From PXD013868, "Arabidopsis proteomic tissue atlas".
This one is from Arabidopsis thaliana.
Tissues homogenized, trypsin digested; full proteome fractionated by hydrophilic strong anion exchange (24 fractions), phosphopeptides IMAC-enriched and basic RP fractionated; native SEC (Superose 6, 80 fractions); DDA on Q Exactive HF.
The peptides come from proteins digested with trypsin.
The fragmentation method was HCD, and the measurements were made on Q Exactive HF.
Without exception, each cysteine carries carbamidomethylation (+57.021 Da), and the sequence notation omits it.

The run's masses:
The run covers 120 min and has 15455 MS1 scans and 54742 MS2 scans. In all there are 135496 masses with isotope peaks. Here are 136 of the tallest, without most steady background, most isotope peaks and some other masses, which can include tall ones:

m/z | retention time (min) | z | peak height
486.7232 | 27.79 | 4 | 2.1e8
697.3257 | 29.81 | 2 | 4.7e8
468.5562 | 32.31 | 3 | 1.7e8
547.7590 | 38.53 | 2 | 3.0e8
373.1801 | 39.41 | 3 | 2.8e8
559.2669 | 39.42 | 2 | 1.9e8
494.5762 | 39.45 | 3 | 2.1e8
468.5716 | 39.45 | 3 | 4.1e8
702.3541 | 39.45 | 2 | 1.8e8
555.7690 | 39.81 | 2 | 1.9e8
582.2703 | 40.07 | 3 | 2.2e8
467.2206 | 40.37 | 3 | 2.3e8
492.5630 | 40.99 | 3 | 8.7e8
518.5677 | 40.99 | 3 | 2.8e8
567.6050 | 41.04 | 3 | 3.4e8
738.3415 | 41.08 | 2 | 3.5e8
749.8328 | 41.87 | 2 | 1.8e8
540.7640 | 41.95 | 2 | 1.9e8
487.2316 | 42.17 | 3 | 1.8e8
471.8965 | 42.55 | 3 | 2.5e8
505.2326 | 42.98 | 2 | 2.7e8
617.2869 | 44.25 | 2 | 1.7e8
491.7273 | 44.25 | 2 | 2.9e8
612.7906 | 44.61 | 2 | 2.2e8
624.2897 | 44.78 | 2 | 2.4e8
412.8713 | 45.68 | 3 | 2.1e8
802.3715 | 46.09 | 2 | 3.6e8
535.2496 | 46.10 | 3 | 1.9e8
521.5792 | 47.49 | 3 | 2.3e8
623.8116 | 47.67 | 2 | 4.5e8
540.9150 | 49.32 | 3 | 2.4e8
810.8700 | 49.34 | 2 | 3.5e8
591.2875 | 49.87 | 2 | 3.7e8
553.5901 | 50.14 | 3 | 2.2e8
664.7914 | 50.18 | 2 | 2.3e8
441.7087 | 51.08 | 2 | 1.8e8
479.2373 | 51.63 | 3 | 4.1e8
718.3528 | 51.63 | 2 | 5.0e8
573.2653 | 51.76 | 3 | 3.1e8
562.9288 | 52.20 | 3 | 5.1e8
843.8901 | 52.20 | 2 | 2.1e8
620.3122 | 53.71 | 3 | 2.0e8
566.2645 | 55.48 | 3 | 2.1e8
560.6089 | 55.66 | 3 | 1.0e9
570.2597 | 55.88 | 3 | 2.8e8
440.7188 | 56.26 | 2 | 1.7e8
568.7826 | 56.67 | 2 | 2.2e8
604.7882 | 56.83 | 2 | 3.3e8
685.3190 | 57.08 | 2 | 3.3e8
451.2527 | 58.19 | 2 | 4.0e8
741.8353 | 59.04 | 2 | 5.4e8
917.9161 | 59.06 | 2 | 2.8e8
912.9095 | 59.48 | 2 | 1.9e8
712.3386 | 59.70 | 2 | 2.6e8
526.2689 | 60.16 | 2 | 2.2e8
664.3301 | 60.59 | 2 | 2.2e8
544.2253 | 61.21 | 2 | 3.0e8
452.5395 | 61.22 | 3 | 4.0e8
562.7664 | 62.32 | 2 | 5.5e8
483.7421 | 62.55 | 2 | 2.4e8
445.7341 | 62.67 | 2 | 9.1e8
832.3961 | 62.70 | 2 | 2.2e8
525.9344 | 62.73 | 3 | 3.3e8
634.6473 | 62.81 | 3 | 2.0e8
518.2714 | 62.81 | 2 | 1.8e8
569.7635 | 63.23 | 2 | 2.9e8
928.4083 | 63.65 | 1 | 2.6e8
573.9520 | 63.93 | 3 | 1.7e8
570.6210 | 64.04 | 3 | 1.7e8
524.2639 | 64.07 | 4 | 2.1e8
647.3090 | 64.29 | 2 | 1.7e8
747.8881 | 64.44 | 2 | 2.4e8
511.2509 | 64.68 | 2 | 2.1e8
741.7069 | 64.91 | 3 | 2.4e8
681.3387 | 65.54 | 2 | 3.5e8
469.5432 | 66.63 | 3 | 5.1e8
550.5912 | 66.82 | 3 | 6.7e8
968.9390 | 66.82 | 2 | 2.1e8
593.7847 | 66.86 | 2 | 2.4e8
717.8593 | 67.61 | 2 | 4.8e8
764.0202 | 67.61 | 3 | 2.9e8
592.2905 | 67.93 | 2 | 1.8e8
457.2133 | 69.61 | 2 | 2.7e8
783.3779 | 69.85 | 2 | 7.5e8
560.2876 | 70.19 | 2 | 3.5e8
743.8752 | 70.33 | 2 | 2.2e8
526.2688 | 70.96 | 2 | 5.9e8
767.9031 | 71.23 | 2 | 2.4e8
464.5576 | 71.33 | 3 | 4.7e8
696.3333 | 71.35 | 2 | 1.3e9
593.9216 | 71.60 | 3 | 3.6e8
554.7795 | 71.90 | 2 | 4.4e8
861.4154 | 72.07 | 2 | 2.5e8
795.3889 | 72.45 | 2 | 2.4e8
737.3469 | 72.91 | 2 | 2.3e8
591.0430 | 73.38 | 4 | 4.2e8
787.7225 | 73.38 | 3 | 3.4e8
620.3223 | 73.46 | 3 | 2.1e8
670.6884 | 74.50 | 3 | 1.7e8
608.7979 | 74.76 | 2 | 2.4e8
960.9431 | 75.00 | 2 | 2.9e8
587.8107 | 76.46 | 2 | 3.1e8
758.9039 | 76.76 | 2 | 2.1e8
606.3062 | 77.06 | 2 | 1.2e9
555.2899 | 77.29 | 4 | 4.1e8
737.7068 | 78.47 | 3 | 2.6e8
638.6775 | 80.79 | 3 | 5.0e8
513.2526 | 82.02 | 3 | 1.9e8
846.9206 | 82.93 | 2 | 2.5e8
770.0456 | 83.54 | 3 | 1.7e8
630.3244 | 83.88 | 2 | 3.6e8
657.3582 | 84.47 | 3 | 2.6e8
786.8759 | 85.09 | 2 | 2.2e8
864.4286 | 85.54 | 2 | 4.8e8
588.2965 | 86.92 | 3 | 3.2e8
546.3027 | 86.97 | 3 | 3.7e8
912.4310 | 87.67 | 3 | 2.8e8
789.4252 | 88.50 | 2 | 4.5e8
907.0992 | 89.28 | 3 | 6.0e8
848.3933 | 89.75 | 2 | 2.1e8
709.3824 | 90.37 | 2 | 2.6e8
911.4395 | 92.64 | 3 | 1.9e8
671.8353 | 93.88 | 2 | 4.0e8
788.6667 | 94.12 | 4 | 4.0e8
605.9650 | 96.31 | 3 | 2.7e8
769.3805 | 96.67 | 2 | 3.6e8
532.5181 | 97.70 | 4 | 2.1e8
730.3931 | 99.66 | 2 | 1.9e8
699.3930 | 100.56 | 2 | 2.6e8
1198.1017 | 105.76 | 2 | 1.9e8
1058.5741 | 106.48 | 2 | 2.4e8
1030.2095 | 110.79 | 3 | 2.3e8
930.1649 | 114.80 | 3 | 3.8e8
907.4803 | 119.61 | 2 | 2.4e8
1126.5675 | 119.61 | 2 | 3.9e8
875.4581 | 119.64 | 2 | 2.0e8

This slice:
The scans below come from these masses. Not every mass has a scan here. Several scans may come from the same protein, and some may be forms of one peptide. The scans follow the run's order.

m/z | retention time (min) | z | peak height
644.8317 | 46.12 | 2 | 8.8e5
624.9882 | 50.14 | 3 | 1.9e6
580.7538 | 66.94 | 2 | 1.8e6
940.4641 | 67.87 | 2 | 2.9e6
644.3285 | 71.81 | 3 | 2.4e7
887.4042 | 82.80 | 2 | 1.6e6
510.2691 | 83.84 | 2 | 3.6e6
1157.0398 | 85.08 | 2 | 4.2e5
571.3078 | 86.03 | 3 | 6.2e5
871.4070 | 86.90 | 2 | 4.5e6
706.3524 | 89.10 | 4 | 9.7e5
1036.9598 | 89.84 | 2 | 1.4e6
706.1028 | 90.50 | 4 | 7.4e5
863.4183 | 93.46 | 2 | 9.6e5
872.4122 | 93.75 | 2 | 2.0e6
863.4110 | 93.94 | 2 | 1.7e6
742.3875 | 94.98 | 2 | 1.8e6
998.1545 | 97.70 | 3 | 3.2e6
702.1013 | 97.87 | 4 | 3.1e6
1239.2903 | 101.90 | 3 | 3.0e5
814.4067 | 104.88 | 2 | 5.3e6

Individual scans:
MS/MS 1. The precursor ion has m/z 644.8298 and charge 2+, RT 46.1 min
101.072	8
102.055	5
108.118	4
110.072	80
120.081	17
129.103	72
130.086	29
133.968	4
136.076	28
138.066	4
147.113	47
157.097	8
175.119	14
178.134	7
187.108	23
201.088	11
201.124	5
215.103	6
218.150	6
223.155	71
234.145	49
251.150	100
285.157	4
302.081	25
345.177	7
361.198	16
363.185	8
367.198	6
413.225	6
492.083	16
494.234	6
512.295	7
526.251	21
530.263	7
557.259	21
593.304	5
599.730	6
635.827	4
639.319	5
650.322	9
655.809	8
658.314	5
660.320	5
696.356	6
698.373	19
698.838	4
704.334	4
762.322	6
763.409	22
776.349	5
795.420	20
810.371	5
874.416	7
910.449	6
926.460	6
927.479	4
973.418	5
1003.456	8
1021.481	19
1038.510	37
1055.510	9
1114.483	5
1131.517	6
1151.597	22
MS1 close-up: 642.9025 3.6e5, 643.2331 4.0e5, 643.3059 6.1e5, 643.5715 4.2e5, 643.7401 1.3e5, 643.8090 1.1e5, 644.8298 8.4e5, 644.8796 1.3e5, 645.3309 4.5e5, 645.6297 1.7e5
Candidates:
1. HLQDVGLYESK, probability 99%
Protein: Nuclear poly(A) polymerase 1 (PAPS1, Q9LMT2)
Marked peaks: 101.07 (immonium Q), 102.06 (immonium E), 110.07 (immonium H), 129.10 (y1-H2O), 130.09 (y1-NH3), 136.08 (immonium Y), 147.11 (y1), 157.10 (internal VG), 187.11 (internal DV-CO), 215.10 (internal DV), 223.16 (a2), 234.15 (y2), 251.15 (b2), 345.18 (y3-H2O), 361.20 (b3-H2O), 363.19 (y3), 494.23 (b4), 526.25 (y4), 593.30 (b5), 635.83 (prec-H2O++), 650.32 (b6), 696.36 (y6), 763.41 (b7), 795.42 (y7), 910.45 (y8), 926.46 (b8), 1021.48 (y9-NH3), 1038.51 (y9), 1055.51 (b9), 1151.60 (y10)

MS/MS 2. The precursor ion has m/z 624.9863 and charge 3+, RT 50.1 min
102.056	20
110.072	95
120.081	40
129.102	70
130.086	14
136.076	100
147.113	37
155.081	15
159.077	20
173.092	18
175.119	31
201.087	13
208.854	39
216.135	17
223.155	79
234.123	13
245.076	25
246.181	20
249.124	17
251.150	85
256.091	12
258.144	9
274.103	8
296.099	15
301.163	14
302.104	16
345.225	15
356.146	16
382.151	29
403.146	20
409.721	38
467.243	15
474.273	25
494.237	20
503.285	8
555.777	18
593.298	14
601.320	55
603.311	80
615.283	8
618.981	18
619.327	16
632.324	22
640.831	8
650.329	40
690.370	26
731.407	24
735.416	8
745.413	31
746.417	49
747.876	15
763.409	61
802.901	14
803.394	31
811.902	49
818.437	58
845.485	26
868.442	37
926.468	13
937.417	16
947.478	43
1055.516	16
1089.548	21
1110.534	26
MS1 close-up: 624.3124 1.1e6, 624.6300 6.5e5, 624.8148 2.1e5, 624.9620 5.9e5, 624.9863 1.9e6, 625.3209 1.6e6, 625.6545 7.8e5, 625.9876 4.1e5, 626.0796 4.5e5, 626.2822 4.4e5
Relative to scan 1, the neutral mass is about 584.29 Da heavier. The peaks in common include scan 1's b2, b4, b5, b6, b7, b8 and b9. Shifted by that mass: scan 1's y1 to 731.41 (y6 here), y2 to 818.44 (y7 here), y3 to 947.48 (y8 here), y4 to 1110.53 (y9 here).
Candidates:
1. HLQDVGLYESKEEAVR, probability 99%
Protein: Nuclear poly(A) polymerase 1 (PAPS1, Q9LMT2)
Marked peaks: 102.06 (immonium E), 110.07 (immonium H), 136.08 (immonium Y), 173.09 (internal EA-CO), 175.12 (y1), 201.09 (internal EA), 216.14 (internal SK), 223.16 (a2), 251.15 (b2), 258.14 (internal KE), 345.23 (y3), 409.72 (y7++), 474.27 (y4), 494.24 (b4), 555.78 (y9++), 593.30 (b5), 603.31 (y5), 618.98 (prec-H2O+++), 632.32 (b6-H2O), 640.83 (y11++), 650.33 (b6), 690.37 (y12++), 731.41 (y6), 735.42 (a7), 745.41 (b7-H2O), 747.88 (y13++), 763.41 (b7), 802.90 (y14-H2O++), 803.39 (y14-NH3++), 811.90 (y14++), 818.44 (y7), 868.44 (y15++), 926.47 (b8), 947.48 (y8), 1055.52 (b9), 1110.53 (y9)

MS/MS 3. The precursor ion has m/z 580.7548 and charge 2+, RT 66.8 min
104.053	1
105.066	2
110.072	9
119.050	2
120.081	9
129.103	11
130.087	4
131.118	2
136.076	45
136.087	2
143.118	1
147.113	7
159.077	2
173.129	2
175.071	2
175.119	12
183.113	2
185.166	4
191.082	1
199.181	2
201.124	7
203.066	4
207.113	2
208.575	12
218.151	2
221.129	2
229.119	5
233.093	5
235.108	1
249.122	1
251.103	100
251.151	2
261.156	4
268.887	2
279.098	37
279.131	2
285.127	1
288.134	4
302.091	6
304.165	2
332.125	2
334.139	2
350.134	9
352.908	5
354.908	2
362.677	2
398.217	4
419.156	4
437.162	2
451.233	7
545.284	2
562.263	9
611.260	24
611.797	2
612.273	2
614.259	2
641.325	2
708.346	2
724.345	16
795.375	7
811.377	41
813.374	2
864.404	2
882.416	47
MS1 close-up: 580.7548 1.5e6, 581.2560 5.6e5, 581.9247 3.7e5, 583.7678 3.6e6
Candidates:
1. DYASLCFER, probability 99%
Protein: Beta-glucosidase 26, peroxisomal (BGLU26, O64883)
Marked peaks: 120.08 (immonium F), 136.08 (immonium Y), 159.08 (internal AS), 173.13 (internal SL-CO), 175.12 (y1), 183.11 (internal SL-H2O), 201.12 (internal SL), 207.11 (internal YA-CO), 235.11 (internal YA), 251.10 (a2), 279.10 (b2), 304.17 (y2), 332.13 (b3-H2O), 350.13 (b3), 362.68 (y5++), 419.16 (b4-H2O), 437.16 (b4), 451.23 (y3), 611.26 (y4), 724.35 (y5), 811.38 (y6), 864.40 (y7-H2O), 882.42 (y7)

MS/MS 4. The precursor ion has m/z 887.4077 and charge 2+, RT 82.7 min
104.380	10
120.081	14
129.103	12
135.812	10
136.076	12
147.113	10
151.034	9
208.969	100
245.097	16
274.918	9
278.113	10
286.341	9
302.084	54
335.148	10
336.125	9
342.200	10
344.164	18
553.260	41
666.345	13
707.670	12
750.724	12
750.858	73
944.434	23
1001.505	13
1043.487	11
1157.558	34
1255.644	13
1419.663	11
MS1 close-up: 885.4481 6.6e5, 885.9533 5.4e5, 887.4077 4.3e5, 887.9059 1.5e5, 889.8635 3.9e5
Candidates:
1. GDTPM(+15.99)VNVYDISTW(+31.99)K, probability 85%
Protein: hypothetical protein (AT9943_LOCUS13405, A0A7G2ETE3)
Marked peaks: 129.10 (y1-H2O), 136.08 (immonium Y), 147.11 (y1), 344.16 (internal PM(+15.99)V), 553.26 (y4), 666.35 (y5), 750.86 (y12++), 944.43 (y7), 1043.49 (y8), 1157.56 (y9)

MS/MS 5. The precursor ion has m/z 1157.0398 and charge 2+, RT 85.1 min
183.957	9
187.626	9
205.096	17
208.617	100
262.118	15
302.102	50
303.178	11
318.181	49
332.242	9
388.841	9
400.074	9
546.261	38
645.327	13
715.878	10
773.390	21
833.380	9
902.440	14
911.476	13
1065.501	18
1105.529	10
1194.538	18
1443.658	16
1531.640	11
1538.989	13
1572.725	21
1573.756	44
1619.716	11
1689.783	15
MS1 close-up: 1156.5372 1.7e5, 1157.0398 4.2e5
Candidates:
1. GFLFGTASSSYQYEGAVNEGAR as its M+2 isotope, probability 90%
Protein: Beta-glucosidase 26, peroxisomal (BGLU26, O64883)
Marked peaks: 205.10 (b2), 303.18 (y3), 318.18 (b3), 546.26 (y5), 645.33 (y6), 773.39 (y8), 902.44 (y9), 1065.50 (y10), 1443.66 (y13)

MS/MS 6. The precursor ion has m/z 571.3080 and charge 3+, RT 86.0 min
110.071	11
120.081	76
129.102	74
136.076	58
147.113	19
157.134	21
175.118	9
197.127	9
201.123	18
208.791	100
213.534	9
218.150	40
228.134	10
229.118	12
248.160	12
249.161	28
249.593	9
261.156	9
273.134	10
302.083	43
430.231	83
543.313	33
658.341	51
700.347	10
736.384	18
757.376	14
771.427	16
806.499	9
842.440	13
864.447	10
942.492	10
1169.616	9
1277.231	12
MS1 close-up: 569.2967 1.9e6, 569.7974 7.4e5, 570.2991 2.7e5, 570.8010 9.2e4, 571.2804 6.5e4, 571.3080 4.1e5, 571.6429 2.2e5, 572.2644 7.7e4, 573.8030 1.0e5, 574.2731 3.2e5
Candidates:
1. VKDGLEDLALDIPN(+0.98)AK, probability 90%
Protein: MA3 DOMAIN-CONTAINING TRANSLATION REGULATORY FACTOR 3 (MRF3, Q8W4Q4)
Marked peaks: 129.10 (y1-H2O), 147.11 (y1), 201.12 (y2-NH3), 218.15 (y2), 430.23 (y4), 543.31 (y5), 658.34 (y6), 757.38 (b7), 771.43 (y7), 1169.62 (b11)

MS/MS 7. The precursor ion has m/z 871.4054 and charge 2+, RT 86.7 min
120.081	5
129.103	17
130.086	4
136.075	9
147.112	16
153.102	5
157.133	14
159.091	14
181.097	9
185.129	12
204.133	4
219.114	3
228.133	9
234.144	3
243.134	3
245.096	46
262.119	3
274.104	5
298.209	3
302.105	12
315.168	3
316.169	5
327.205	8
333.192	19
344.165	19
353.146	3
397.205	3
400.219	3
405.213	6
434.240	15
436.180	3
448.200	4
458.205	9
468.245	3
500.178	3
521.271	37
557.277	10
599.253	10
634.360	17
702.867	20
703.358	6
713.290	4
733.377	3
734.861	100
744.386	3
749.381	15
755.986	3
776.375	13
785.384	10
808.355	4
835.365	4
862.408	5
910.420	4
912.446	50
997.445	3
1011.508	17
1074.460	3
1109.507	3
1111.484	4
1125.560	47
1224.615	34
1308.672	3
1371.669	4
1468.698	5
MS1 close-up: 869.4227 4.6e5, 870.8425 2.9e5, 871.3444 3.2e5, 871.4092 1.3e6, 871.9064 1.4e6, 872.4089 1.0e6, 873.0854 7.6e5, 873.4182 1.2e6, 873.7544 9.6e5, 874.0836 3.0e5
Compared with scan 4, the neutral mass is about 32.00 Da lighter. Shared peaks include that scan's y1. Moved by the same mass, divided by the ion's charge: that scan's y7 to 912.45, y9 to 1125.56, y12++ to 734.86.
Candidates:
1. GDTPM(+15.99)VNVYDISTWK, probability 99%
Protein: hypothetical protein (AT9943_LOCUS13405, A0A7G2ETE3)
Marked peaks: 129.10 (y1-H2O), 130.09 (y1-NH3), 136.08 (immonium Y), 147.11 (y1), 159.09 (immonium W), 245.10 (internal PM(+15.99)), 274.10 (b3), 316.17 (y2-NH3), 333.19 (y2), 344.17 (internal PM(+15.99)V), 353.15 (b4-H2O), 434.24 (y3), 458.21 (internal PM(+15.99)VN), 500.18 (b5-H2O), 521.27 (y4), 557.28 (internal PM(+15.99)VNV), 599.25 (b6-H2O), 634.36 (y5), 713.29 (b7-H2O), 734.86 (y12++), 749.38 (y6), 776.38 (y13-H2O++), 785.38 (y13++), 862.41 (prec-H2O++), 912.45 (y7), 1011.51 (y8), 1125.56 (y9), 1224.62 (y10), 1371.67 (y11), 1468.70 (y12)

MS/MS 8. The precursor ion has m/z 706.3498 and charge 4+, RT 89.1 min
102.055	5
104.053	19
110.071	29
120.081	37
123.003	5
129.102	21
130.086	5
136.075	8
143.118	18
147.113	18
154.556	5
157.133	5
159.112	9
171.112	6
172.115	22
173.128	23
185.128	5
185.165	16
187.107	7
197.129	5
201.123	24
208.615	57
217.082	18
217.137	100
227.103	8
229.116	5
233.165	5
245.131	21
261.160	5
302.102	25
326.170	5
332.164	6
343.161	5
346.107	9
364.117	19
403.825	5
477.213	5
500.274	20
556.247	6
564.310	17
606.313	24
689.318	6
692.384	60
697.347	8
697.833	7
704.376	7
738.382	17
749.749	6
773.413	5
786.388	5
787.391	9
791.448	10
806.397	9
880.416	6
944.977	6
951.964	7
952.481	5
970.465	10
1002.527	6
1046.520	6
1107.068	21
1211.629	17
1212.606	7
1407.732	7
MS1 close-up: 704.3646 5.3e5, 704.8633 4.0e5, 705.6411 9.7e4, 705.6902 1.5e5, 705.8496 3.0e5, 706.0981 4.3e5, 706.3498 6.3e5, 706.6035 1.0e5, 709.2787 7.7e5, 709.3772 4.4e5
Candidates:
1. MLSEM(+15.99)PEVTELHPVPDAHVPLMGFK as its M+2 isotope, probability 90%
Protein: Nuclear poly(A) polymerase 1 (PAPS1, Q9LMT2)
Marked peaks: 102.06 (immonium E), 104.05 (immonium M), 110.07 (immonium H), 120.08 (immonium F), 129.10 (y1-H2O), 130.09 (y1-NH3), 147.11 (y1), 173.13 (internal LS-CO), 197.13 (internal PV), 201.12 (internal LS), 217.08 (internal SE), 217.14 (a2), 227.10 (internal PE), 229.12 (internal EV), 245.13 (b2), 326.17 (internal PEV), 332.16 (b3), 346.11 (internal SEM(+15.99)-H2O), 364.12 (internal SEM(+15.99)), 500.27 (y9++), 606.31 (y11++), 692.38 (y6), 704.38 (y13++), 738.38 (y20+++), 787.39 (y21+++), 791.45 (y7), 1107.07 (y20++), 1211.63 (y11), 1407.73 (y13)

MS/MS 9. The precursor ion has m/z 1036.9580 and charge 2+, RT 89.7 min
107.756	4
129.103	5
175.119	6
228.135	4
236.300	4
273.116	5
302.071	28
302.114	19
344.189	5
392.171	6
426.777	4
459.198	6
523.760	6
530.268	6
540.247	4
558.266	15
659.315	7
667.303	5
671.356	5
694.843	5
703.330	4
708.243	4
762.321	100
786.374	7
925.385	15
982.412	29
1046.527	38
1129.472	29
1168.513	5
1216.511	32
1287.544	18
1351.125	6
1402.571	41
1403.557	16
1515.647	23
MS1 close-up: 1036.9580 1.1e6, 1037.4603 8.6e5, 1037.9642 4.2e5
Candidates:
1. AVSGGWLDASFGYPSGECGR, probability 99%
Protein: MA3 DOMAIN-CONTAINING TRANSLATION REGULATORY FACTOR 3 (MRF3, Q8W4Q4)
Marked peaks: 175.12 (y1), 392.17 (y3), 540.25 (b6-H2O), 558.27 (b6), 671.36 (b7), 762.32 (y7), 786.37 (b8), 925.39 (y8), 982.41 (y9), 1129.47 (y10), 1216.51 (y11), 1287.54 (y12), 1402.57 (y13), 1515.65 (y14)

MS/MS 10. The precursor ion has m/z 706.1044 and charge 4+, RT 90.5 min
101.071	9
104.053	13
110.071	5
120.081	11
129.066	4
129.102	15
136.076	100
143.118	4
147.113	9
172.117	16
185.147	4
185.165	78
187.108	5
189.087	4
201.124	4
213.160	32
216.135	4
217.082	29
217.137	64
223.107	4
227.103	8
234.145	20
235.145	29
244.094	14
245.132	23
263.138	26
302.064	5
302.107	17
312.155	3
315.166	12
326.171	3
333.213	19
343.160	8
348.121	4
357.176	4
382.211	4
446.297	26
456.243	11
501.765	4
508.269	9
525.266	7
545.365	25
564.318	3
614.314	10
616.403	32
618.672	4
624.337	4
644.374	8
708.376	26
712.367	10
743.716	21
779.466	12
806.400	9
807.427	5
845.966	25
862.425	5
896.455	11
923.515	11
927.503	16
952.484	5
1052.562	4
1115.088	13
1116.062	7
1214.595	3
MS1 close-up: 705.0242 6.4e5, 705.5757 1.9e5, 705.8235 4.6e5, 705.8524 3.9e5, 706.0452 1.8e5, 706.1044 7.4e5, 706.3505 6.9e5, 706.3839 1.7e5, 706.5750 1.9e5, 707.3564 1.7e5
Candidates:
1. MLSEMPEVTELHPVPDAHVPLM(+15.99)GFK as its M+1 isotope, probability 75%
Protein: Nuclear poly(A) polymerase 1 (PAPS1, Q9LMT2), if the peptide is right
Marked peaks: 104.05 (immonium M), 110.07 (immonium H), 120.08 (immonium F), 129.10 (y1-H2O), 147.11 (y1), 217.14 (a2), 245.13 (b2), 312.16 (internal VPD), 326.17 (internal PEV), 348.12 (internal SEM), 508.27 (y9++), 614.31 (y11++), 644.37 (y6-CH4SO), 708.38 (y6), 712.37 (y13++), 743.72 (y20+++), 952.48 (y17++), 1115.09 (y20++)

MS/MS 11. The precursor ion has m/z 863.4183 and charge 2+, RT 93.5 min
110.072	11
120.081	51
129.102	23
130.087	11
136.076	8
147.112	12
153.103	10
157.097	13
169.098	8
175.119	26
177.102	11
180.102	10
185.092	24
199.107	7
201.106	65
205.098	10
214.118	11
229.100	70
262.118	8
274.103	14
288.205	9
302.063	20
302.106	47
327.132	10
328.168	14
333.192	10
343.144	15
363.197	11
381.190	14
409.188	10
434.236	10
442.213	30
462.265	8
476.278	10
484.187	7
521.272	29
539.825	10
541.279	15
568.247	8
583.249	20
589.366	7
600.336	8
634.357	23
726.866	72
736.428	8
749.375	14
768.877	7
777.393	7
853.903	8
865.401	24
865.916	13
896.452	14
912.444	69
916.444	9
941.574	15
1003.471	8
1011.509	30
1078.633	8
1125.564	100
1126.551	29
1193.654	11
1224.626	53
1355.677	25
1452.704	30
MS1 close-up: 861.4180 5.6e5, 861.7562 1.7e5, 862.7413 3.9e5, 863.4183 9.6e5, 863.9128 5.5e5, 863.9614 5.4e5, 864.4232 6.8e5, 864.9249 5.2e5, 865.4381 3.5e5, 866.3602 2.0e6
Relative to scan 7, the neutral mass is about 15.97 Da lighter. The peaks in common include scan 7's y3, y4, y5, y6, y7, y8, y9 and y10. Moved by the same mass, divided by the ion's charge: that scan's y11 to 1355.68, y12 to 1452.70, y12++ to 726.87, y13++ to 777.39.
Candidates:
1. GDTPMVNVYDISTWK, probability 90%
Protein: hypothetical protein (AT9943_LOCUS13405, A0A7G2ETE3)
Marked peaks: 129.10 (y1-H2O), 130.09 (y1-NH3), 136.08 (immonium Y), 147.11 (y1), 199.11 (internal TP), 201.11 (internal PM-CO), 214.12 (internal VN), 229.10 (internal PM), 274.10 (b3), 328.17 (internal PMV), 333.19 (y2), 434.24 (y3), 442.21 (internal PMVN), 484.19 (b5-H2O), 521.27 (y4), 541.28 (internal PMVNV), 583.25 (b6-H2O), 634.36 (y5), 726.87 (y12++), 749.38 (y6), 768.88 (y13-NH3++), 777.39 (y13++), 912.44 (y7), 1011.51 (y8), 1125.56 (y9), 1224.63 (y10), 1355.68 (y11), 1452.70 (y12)

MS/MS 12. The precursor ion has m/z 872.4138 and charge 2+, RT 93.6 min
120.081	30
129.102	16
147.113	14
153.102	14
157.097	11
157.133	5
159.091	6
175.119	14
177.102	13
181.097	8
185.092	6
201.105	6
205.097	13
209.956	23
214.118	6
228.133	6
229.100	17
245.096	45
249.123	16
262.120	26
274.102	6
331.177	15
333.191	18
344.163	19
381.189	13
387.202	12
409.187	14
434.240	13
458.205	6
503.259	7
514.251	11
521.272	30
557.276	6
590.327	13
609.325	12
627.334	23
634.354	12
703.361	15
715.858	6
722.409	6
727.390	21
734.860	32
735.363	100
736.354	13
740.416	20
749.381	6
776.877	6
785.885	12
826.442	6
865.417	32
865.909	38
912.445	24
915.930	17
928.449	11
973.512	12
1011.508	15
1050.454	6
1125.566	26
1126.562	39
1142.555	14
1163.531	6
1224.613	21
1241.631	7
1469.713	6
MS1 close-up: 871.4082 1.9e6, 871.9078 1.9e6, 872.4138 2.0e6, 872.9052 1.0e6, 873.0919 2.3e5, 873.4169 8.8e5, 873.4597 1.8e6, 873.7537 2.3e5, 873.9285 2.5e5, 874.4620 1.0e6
Candidates:
1. GDTPM(+15.99)VNVYDISTWK as its M+2 isotope, probability 99%
Protein: hypothetical protein (AT9943_LOCUS13405, A0A7G2ETE3)
Marked peaks: 129.10 (y1-H2O), 147.11 (y1), 159.09 (immonium W), 274.10 (b3), 333.19 (y2), 344.16 (internal PM(+15.99)V), 434.24 (y3), 458.21 (internal PM(+15.99)VN), 503.26 (y4-H2O), 521.27 (y4), 557.28 (internal PM(+15.99)VNV), 634.35 (y5), 734.86 (y12++), 735.36 (y12++ M+1), 749.38 (y6), 776.88 (y13-NH3++), 912.45 (y7), 1011.51 (y8), 1125.57 (y9), 1126.56 (y9 M+1), 1224.61 (y10)

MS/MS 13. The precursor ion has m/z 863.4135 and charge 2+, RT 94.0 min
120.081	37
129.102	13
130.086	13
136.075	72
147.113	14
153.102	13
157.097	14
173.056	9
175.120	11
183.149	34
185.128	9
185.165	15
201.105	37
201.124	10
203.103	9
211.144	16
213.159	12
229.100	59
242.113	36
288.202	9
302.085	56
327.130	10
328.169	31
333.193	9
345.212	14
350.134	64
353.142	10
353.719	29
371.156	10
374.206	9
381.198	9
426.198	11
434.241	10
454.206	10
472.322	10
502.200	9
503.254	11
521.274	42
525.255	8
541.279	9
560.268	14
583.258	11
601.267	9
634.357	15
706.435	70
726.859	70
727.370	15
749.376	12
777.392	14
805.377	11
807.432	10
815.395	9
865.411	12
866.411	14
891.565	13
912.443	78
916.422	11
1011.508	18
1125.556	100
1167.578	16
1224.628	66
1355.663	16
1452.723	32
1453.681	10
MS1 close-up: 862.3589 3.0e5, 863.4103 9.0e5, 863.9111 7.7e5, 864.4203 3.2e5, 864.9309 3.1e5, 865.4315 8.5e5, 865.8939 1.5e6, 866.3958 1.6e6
Same precursor as scan 11. Shared peaks include scan 11's y7, y8, y9, y10, y11, y12, y12++ and y13++.
Candidates:
1. GDTPMVNVYDISTWK, probability 99%
Protein: hypothetical protein (AT9943_LOCUS13405, A0A7G2ETE3)
Marked peaks: 129.10 (y1-H2O), 130.09 (y1-NH3), 136.08 (immonium Y), 147.11 (y1), 173.06 (b2), 201.11 (internal PM-CO), 201.12 (internal IS), 229.10 (internal PM), 328.17 (internal PMV), 333.19 (y2), 353.14 (b4-H2O), 371.16 (b4), 434.24 (y3), 502.20 (b5), 503.25 (y4-H2O), 521.27 (y4), 541.28 (internal PMVNV), 583.26 (b6-H2O), 601.27 (b6), 634.36 (y5), 726.86 (y12++), 749.38 (y6), 777.39 (y13++), 912.44 (y7), 1011.51 (y8), 1125.56 (y9), 1224.63 (y10), 1355.66 (y11), 1452.72 (y12)

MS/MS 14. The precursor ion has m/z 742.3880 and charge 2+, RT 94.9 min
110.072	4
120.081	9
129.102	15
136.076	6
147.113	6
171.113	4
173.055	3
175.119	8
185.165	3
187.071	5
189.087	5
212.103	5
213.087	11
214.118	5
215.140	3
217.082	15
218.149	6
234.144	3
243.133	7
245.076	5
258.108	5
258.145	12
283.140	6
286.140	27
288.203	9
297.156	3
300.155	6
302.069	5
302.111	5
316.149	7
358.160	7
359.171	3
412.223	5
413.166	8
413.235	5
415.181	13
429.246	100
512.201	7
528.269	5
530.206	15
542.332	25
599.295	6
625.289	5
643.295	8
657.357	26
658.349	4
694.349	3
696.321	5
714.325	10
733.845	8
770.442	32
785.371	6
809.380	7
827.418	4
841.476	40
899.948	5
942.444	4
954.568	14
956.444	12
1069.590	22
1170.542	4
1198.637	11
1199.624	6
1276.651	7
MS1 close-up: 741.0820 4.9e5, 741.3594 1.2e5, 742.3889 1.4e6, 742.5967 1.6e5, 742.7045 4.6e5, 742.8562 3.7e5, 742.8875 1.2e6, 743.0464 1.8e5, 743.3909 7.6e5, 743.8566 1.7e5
Candidates:
1. DGLEDLALDIPNAK, probability 99%
Protein: MA3 DOMAIN-CONTAINING TRANSLATION REGULATORY FACTOR 3 (MRF3, Q8W4Q4)
Marked peaks: 129.10 (y1-H2O), 147.11 (y1), 171.11 (internal GL), 173.06 (b2), 212.10 (internal PN), 215.14 (internal LE-CO), 217.08 (internal ED-CO), 218.15 (y2), 243.13 (internal LE), 245.08 (internal ED), 258.15 (a3), 283.14 (internal PNA), 286.14 (b3), 300.16 (internal GLE), 358.16 (internal LED), 412.22 (y4-NH3), 415.18 (b4), 429.25 (y4), 512.20 (b5-H2O), 530.21 (b5), 542.33 (y5), 625.29 (b6-H2O), 643.30 (b6), 657.36 (y6), 696.32 (b7-H2O), 714.33 (b7), 770.44 (y7), 827.42 (b8), 841.48 (y8), 942.44 (b9), 954.57 (y9), 1069.59 (y10), 1198.64 (y11)

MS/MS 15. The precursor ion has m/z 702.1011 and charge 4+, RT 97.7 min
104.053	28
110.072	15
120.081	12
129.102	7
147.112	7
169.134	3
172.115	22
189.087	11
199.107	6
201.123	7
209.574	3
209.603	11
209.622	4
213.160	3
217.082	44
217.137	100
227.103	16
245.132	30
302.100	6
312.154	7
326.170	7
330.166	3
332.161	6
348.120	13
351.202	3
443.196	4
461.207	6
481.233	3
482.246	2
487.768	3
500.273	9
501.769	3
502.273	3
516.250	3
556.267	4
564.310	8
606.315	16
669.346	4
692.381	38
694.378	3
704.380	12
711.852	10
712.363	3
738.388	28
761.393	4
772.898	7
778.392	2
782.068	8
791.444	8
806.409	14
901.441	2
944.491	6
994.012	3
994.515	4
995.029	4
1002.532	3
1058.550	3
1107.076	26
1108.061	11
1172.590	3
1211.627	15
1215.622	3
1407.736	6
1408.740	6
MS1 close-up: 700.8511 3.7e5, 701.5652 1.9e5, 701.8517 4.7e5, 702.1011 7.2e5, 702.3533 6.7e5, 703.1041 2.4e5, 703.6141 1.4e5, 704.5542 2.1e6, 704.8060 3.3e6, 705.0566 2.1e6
Candidates:
1. MLSEMPEVTELHPVPDAHVPLMGFK as its M+1 isotope, probability 99%
Protein: Nuclear poly(A) polymerase 1 (PAPS1, Q9LMT2)
Marked peaks: 104.05 (immonium M), 110.07 (immonium H), 120.08 (immonium F), 129.10 (y1-H2O), 147.11 (y1), 189.09 (internal SE-CO), 199.11 (internal PE-CO), 201.12 (internal LS), 217.08 (internal SE), 217.14 (a2), 227.10 (internal PE), 245.13 (b2), 312.15 (internal VPD), 326.17 (internal PEV), 330.17 (internal LSE), 332.16 (b3), 348.12 (internal SEM), 351.20 (y3), 443.20 (b4-H2O), 461.21 (b4), 482.25 (y4), 500.27 (y9++), 606.32 (y11++), 669.35 (internal PEVTEL), 692.38 (y6), 704.38 (y13++), 738.39 (y20+++), 772.90 (y14++), 782.07 (y21+++), 791.44 (y7), 944.49 (y17++), 994.01 (y18++), 994.52 (y18++ M+1), 1058.55 (y19++), 1107.08 (y20++), 1172.59 (y21++), 1211.63 (y11), 1407.74 (y13), 1408.74 (y13 M+1)

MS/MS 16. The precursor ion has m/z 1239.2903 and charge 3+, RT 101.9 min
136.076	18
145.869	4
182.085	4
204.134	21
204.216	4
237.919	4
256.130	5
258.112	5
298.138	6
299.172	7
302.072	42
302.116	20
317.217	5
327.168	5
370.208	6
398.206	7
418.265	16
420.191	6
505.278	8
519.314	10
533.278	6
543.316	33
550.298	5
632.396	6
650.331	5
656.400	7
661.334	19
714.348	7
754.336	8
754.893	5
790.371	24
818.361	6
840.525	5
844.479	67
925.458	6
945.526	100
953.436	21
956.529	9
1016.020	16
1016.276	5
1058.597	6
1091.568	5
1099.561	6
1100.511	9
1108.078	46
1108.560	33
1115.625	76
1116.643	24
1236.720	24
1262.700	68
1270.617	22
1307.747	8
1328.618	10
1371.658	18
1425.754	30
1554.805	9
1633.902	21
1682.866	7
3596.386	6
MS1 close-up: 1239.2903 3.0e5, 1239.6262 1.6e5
Candidates:
1. DGVNPYTAGPVDAAPAEAQGAEPSAAAPEAVLALPAIDK as its M+1 isotope, probability 60%
Protein: Uncharacterized protein At3g60930, chloroplastic (At3g60930, Q9LEX8), if the peptide is right
Marked peaks: 136.08 (immonium Y), 543.32 (y5), 656.40 (y6), 790.37 (a8), 818.36 (b8), 840.53 (y8), 1236.72 (y12), 1307.75 (y13), 1328.62 (b14), 1633.90 (y17)

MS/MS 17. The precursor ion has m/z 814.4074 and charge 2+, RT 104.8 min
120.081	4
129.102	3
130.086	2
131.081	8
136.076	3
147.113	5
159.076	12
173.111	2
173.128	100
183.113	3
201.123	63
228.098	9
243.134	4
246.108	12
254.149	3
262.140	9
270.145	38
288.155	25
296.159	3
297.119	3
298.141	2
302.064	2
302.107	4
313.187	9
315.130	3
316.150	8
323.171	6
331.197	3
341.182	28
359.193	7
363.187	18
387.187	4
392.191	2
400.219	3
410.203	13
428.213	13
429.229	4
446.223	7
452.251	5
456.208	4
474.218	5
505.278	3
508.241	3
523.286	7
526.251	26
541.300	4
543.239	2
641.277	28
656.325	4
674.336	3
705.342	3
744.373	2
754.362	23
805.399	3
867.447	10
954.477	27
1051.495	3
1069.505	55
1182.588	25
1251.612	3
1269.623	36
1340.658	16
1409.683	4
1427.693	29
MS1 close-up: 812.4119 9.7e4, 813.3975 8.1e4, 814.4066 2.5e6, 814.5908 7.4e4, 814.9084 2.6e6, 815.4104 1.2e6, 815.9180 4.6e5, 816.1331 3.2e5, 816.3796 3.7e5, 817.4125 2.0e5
Candidates:
1. SLSASLDSLLDYTDK, probability 99%
Protein: Protein SHORT ROOT IN SALT MEDIUM 1 (RSA1, F4IS91)
Marked peaks: 129.10 (y1-H2O), 130.09 (y1-NH3), 131.08 (internal SA-CO), 136.08 (immonium Y), 147.11 (y1), 159.08 (internal SA), 173.13 (a2), 183.11 (b2-H2O), 201.12 (b2), 228.10 (internal SAS-H2O), 246.11 (internal SAS), 262.14 (y2), 270.15 (b3-H2O), 288.16 (b3), 298.14 (internal SLD-H2O), 316.15 (internal SLD), 331.20 (a4), 341.18 (b4-H2O), 359.19 (b4), 363.19 (y3), 387.19 (internal ASLD), 428.21 (b5-H2O), 446.22 (b5), 508.24 (y4-H2O), 526.25 (y4), 541.30 (b6-H2O), 641.28 (y5), 656.33 (b7-H2O), 674.34 (b7), 705.34 (y13-H2O++), 754.36 (y6), 805.40 (prec-H2O++), 867.45 (y7), 954.48 (y8), 1051.50 (y9-H2O), 1069.51 (y9), 1182.59 (y10), 1251.61 (y11-H2O), 1269.62 (y11), 1340.66 (y12), 1409.68 (y13-H2O), 1427.69 (y13)

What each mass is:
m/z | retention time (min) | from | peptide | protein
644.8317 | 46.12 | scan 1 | HLQDVGLYESK | PAPS1
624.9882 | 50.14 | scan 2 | HLQDVGLYESKEEAVR | PAPS1
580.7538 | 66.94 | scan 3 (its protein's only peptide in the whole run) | DYASLCFER | BGLU26 (rests on one peptide)
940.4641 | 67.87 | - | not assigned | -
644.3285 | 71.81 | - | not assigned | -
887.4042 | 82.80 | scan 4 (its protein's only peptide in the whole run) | GDTPM(+15.99)VNVYDISTW(+31.99)K | hypothetical protein (A0A7G2ETE3) (rests on one peptide)
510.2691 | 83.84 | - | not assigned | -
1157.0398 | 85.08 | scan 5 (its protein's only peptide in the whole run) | GFLFGTASSSYQYEGAVNEGAR as its M+2 isotope | BGLU26 (rests on one peptide)
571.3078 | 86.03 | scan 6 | VKDGLEDLALDIPN(+0.98)AK | MRF3
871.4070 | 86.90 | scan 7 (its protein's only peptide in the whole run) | GDTPM(+15.99)VNVYDISTWK | hypothetical protein (A0A7G2ETE3) (rests on one peptide)
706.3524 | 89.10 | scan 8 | MLSEM(+15.99)PEVTELHPVPDAHVPLMGFK as its M+2 isotope | PAPS1
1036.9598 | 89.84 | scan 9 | AVSGGWLDASFGYPSGECGR | MRF3
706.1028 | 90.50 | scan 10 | MLSEMPEVTELHPVPDAHVPLM(+15.99)GFK as its M+1 isotope (uncertain) | PAPS1, if the peptide is right
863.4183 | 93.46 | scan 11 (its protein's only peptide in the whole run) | GDTPMVNVYDISTWK | hypothetical protein (A0A7G2ETE3) (rests on one peptide)
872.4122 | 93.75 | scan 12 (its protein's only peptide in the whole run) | GDTPM(+15.99)VNVYDISTWK as its M+2 isotope | hypothetical protein (A0A7G2ETE3) (rests on one peptide)
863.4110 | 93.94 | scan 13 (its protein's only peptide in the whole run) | GDTPMVNVYDISTWK | hypothetical protein (A0A7G2ETE3) (rests on one peptide)
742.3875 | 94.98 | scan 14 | DGLEDLALDIPNAK | MRF3
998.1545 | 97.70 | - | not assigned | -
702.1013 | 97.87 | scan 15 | MLSEMPEVTELHPVPDAHVPLMGFK as its M+1 isotope | PAPS1
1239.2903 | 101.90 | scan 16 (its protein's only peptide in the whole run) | DGVNPYTAGPVDAAPAEAQGAEPSAAAPEAVLALPAIDK as its M+1 isotope (uncertain) | At3g60930, if the peptide is right (rests on one peptide)
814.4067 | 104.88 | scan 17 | SLSASLDSLLDYTDK | RSA1

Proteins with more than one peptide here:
- Scans 1, 2, 8 and 15: 3 peptides of Nuclear poly(A) polymerase 1 (PAPS1, Q9LMT2). These scans cover residues 36-51 and 128-152 of its 713 residues. Scan 10 may belong here too.
- Scans 3 and 5: 2 peptides of Beta-glucosidase 26, peroxisomal (BGLU26, O64883). These scans cover residues 22-43 and 162-170 of its 560 residues.
- Scans 6, 9 and 14: 3 peptides of MA3 DOMAIN-CONTAINING TRANSLATION REGULATORY FACTOR 3 (MRF3, Q8W4Q4). These scans cover residues 385-404 and 656-671 of its 702 residues.